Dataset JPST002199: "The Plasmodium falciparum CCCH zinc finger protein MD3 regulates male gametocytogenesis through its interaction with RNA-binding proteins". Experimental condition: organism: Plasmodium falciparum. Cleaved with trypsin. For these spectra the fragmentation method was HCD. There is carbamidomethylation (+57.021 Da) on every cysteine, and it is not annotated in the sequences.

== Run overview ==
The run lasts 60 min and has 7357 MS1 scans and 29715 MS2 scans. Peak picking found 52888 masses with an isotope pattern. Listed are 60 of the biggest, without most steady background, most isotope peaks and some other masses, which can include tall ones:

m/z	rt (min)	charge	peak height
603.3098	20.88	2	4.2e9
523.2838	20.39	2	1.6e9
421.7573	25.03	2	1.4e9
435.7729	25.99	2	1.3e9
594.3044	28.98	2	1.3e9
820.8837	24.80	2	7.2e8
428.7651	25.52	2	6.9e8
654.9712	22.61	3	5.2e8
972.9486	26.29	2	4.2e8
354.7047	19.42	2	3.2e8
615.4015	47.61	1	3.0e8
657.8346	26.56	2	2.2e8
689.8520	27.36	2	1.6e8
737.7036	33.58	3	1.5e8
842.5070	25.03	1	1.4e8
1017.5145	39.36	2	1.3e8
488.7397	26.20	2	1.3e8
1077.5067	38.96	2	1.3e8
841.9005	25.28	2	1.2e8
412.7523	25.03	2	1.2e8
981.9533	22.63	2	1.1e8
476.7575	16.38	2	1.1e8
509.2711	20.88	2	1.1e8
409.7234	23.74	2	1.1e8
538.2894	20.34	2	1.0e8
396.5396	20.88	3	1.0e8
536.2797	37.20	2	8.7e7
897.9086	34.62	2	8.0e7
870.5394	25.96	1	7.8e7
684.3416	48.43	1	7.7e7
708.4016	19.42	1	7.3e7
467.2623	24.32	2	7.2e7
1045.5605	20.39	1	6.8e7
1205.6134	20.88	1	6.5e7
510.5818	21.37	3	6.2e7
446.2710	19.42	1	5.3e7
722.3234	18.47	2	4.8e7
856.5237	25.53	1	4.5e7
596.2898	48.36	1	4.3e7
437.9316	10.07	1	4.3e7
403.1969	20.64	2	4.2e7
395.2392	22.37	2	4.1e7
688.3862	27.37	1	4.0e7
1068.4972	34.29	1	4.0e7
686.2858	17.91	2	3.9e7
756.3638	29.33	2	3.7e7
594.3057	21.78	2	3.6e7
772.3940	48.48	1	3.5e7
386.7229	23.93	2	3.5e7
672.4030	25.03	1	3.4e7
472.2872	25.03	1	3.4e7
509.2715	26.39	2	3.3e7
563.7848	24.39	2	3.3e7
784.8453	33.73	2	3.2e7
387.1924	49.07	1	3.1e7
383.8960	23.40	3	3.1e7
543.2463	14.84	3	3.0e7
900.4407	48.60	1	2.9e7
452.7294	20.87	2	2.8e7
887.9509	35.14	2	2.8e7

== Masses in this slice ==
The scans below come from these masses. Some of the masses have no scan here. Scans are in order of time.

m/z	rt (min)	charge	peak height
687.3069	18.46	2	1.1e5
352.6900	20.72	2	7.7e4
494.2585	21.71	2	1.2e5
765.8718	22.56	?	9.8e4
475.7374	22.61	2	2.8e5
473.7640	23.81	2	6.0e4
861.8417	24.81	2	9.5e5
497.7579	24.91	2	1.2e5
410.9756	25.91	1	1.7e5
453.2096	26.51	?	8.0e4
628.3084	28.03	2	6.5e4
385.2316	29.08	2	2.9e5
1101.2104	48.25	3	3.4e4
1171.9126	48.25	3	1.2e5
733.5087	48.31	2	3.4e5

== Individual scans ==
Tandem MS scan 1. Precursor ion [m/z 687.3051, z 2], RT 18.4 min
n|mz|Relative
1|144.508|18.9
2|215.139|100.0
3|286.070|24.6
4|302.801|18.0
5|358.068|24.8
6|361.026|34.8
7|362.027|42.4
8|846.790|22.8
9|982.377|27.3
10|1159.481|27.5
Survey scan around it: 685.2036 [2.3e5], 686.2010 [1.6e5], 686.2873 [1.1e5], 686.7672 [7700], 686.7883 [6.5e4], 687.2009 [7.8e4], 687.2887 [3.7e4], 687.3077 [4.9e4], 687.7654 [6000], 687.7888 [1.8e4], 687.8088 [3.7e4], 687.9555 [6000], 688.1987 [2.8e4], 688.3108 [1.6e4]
Peaks accounted for: {"215.14": "y2", "1159.48": "b11"}
Matches: {"DTEGGPKEEESPV": 0.60}

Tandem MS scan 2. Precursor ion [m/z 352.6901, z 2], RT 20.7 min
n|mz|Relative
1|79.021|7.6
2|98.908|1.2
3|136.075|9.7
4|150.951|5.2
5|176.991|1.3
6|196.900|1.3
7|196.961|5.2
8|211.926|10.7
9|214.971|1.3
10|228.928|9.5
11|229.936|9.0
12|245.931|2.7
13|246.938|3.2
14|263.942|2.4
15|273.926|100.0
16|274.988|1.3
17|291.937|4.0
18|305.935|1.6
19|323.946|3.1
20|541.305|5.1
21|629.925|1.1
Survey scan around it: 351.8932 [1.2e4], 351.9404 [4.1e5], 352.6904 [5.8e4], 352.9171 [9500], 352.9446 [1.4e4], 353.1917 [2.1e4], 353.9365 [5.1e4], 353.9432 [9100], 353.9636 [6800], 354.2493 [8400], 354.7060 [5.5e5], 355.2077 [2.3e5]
Peaks accounted for: -
Matches: unassigned

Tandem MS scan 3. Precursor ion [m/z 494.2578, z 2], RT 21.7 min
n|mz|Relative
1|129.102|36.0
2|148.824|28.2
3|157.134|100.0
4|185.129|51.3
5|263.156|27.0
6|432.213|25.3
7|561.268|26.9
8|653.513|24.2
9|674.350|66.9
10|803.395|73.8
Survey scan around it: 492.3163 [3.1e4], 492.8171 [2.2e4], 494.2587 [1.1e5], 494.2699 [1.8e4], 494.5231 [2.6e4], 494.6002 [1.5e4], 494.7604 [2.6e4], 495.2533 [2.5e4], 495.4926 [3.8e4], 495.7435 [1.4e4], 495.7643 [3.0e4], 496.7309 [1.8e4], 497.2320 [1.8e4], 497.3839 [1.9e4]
Peaks accounted for: {"157.13": "a2", "803.40": "y6", "674.35": "y5", "185.13": "b2", "561.27": "y4", "432.21": "y3"}
Matches: {"ALELEQER": 0.90}

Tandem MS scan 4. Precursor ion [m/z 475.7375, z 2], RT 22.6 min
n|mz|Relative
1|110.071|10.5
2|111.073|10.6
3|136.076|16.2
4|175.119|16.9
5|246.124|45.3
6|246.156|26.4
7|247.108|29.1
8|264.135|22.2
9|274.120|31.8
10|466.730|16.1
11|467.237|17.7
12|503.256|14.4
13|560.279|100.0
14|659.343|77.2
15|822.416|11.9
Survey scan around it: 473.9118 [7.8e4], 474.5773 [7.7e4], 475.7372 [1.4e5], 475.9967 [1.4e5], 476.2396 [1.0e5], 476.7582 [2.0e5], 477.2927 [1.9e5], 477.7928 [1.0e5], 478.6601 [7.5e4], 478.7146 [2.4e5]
Peaks accounted for: {"560.28": "y6", "659.34": "y7", "274.12": "b2-H2O", "246.16": "y2", "264.14": "a2", "175.12": "y1", "136.08": "imm. Y", "466.73": "parent-H2O 2+", "503.26": "y5", "822.42": "y8"}
Matches: {"QYVGGAEAR": 0.99}

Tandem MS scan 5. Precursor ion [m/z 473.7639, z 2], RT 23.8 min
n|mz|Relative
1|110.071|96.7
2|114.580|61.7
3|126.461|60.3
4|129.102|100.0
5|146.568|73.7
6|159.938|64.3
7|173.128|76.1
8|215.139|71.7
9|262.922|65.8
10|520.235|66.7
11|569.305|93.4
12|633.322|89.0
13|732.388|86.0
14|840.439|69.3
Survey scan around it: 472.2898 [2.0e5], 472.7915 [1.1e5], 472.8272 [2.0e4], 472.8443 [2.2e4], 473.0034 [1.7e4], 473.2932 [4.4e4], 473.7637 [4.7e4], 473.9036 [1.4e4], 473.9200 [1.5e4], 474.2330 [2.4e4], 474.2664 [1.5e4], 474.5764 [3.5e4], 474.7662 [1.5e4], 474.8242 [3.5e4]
Peaks accounted for: {"633.32": "y5", "732.39": "y6", "215.14": "b2", "520.24": "y4"}
Matches: {"LTVLSEER": 0.90}

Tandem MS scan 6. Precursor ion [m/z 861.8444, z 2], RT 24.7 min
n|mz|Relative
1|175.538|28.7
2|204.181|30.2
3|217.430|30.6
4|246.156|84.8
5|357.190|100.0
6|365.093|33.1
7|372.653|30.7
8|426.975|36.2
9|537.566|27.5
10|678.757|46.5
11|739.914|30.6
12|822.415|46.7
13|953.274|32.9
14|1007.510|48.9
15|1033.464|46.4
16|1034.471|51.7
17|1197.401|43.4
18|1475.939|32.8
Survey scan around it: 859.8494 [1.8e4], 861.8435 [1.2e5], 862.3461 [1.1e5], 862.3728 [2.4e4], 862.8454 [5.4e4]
Peaks accounted for: -
Matches: unassigned

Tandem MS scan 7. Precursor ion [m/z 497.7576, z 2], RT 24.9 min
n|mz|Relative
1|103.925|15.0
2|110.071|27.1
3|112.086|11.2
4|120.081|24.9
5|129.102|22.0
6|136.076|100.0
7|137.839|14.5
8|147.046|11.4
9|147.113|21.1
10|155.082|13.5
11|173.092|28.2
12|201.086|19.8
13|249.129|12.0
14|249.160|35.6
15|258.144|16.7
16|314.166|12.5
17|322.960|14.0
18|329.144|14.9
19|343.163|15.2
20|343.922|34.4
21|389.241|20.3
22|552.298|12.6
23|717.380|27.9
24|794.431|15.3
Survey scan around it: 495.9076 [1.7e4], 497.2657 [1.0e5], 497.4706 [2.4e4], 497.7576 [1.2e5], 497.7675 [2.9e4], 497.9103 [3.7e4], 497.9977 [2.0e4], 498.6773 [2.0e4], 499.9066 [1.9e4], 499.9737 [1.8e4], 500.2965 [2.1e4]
Peaks accounted for: {"136.08": "imm. Y", "173.09": "a2", "129.10": "y1-H2O", "147.11": "y1", "389.24": "y3", "201.09": "b2", "258.14": "y2-H2O", "794.43": "y6", "552.30": "y4", "314.17": "b3"}
Matches: {"AEIEYLEK": 0.85}

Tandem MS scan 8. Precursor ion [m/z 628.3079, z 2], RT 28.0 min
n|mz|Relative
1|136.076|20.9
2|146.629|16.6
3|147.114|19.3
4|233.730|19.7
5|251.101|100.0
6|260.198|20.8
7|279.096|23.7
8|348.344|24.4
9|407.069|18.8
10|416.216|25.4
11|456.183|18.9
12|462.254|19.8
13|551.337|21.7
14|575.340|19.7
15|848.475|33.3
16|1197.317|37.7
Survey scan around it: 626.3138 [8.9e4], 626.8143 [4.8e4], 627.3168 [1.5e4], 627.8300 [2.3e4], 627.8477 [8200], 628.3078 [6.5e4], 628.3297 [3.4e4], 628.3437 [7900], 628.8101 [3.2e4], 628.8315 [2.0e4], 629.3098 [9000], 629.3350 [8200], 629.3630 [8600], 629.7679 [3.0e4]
Peaks accounted for: {"251.10": "a2", "848.48": "y8", "279.10": "b2", "136.08": "imm. Y", "260.20": "y2", "462.25": "y4", "575.34": "y5", "147.11": "y1"}
Matches: {"DYETATLSDIK": 0.95}

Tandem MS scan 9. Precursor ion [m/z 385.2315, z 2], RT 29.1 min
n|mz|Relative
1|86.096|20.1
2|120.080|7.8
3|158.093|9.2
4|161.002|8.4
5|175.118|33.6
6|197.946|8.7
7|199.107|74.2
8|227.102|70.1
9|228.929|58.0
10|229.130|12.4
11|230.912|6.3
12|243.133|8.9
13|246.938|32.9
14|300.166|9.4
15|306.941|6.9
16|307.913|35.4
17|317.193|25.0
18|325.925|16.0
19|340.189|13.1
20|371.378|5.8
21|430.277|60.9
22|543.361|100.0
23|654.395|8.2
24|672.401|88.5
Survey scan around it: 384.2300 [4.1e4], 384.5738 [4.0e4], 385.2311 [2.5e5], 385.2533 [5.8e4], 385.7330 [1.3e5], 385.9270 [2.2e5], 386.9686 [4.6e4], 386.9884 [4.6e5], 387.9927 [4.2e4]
Peaks accounted for: {"543.36": "y5", "672.40": "y6", "199.11": "a2", "227.10": "b2", "430.28": "y4", "175.12": "y1", "317.19": "y3", "86.10": "imm. L/I", "340.19": "b3", "229.13": "y2-NH3", "300.17": "y3-NH3", "158.09": "y1-NH3", "243.13": "int. EI", "654.40": "y6-H2O"}
Matches: {"PEILAAR": 0.99}

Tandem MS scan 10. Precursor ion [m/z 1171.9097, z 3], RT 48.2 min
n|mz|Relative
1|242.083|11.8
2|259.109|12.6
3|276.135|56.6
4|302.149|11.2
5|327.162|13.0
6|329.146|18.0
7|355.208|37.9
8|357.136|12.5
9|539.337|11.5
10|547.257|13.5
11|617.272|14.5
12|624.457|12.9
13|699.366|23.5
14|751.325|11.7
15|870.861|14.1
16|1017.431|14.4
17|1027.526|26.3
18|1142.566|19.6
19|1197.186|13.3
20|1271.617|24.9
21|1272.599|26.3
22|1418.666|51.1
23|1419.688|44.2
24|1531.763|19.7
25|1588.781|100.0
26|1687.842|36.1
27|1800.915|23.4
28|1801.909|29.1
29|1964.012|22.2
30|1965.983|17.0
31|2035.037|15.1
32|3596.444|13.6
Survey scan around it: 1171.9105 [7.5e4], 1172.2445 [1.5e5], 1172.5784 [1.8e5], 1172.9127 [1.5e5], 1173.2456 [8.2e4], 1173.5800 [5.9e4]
Peaks accounted for: {"1588.78": "y14", "276.14": "b2", "1418.67": "y12", "355.21": "y3", "1687.84": "y15", "1801.91": "y16 13C", "1027.53": "y9", "1271.62": "y11", "699.37": "y6", "1800.92": "y16", "1964.01": "y17", "1531.76": "y13", "1142.57": "y10", "329.15": "int. QEA", "2035.04": "y18", "259.11": "b2-NH3", "539.34": "y5"}
Matches: {"FQSSAVMALQEASEAYLVGLFEDTNLCAIHAK": 0.75, "FQSSAVM[+15.9949]ALQEAAEAYLVGLFEDTNLCAIHAK": 0.15}
More than one sequence is compatible with the scan.

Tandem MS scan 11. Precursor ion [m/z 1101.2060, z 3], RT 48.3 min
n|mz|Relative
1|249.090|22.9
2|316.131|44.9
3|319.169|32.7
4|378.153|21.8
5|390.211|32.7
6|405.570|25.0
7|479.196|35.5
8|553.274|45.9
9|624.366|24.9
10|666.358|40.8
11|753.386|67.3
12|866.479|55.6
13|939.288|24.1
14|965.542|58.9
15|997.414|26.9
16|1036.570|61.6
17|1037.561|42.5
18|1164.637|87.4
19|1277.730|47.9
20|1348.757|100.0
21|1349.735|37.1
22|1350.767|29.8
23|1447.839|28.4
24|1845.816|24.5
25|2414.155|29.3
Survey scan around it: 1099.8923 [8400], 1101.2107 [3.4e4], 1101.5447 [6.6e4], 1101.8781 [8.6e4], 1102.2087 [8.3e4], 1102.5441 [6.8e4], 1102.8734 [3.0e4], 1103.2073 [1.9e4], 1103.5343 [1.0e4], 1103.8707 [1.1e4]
Peaks accounted for: {"753.39": "y7", "866.48": "y8", "553.27": "y5", "666.36": "y6", "390.21": "y4", "319.17": "y3", "249.09": "b2"}
Matches: {"M[+15.9949]TQIMFETFDVPAMYVSIQ[+0.9840]AILSLYASGR selected as M+2": 0.45, "M[+15.9949]TQ[+0.9840]IMFETFDVPAMYVSIQAILSLYASGR selected as M+2": 0.30, "MTQIM[+15.9949]FETFDVPAMYVSIQAILSLYASGR selected as M+3": 0.05, "M[+15.9949]TQIMFETFDVPAMYVSIQAILSLYASGR selected as M+3": 0.05}

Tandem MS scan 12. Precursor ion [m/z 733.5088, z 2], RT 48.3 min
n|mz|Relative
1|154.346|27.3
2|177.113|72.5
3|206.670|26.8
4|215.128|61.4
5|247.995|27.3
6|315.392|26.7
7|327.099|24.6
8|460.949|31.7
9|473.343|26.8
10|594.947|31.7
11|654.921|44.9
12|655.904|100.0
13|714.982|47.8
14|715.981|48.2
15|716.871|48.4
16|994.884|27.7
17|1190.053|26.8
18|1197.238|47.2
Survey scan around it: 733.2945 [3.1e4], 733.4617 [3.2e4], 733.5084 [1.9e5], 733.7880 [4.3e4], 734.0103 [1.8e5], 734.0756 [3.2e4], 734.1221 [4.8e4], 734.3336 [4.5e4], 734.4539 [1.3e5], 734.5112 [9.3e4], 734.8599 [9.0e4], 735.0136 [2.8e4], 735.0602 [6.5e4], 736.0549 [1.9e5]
Peaks accounted for: -
Matches: no reliable match

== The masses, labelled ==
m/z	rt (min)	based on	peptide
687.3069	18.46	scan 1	DTEGGPKEEESPV (uncertain)
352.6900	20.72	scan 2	no label
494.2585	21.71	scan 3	ALELEQER
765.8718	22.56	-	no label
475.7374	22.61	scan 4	QYVGGAEAR
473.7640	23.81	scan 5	LTVLSEER
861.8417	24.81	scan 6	no label
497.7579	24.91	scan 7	AEIEYLEK
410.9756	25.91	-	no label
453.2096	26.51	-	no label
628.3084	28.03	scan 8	DYETATLSDIK
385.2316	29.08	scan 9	PEILAAR
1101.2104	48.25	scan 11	M[+15.9949]TQIMFETFDVPAMYVSIQ[+0.9840]AILSLYASGR selected as M+2 (modification uncertain)
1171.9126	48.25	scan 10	FQSSAVMALQEASEAYLVGLFEDTNLCAIHAK (uncertain)
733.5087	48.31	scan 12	no label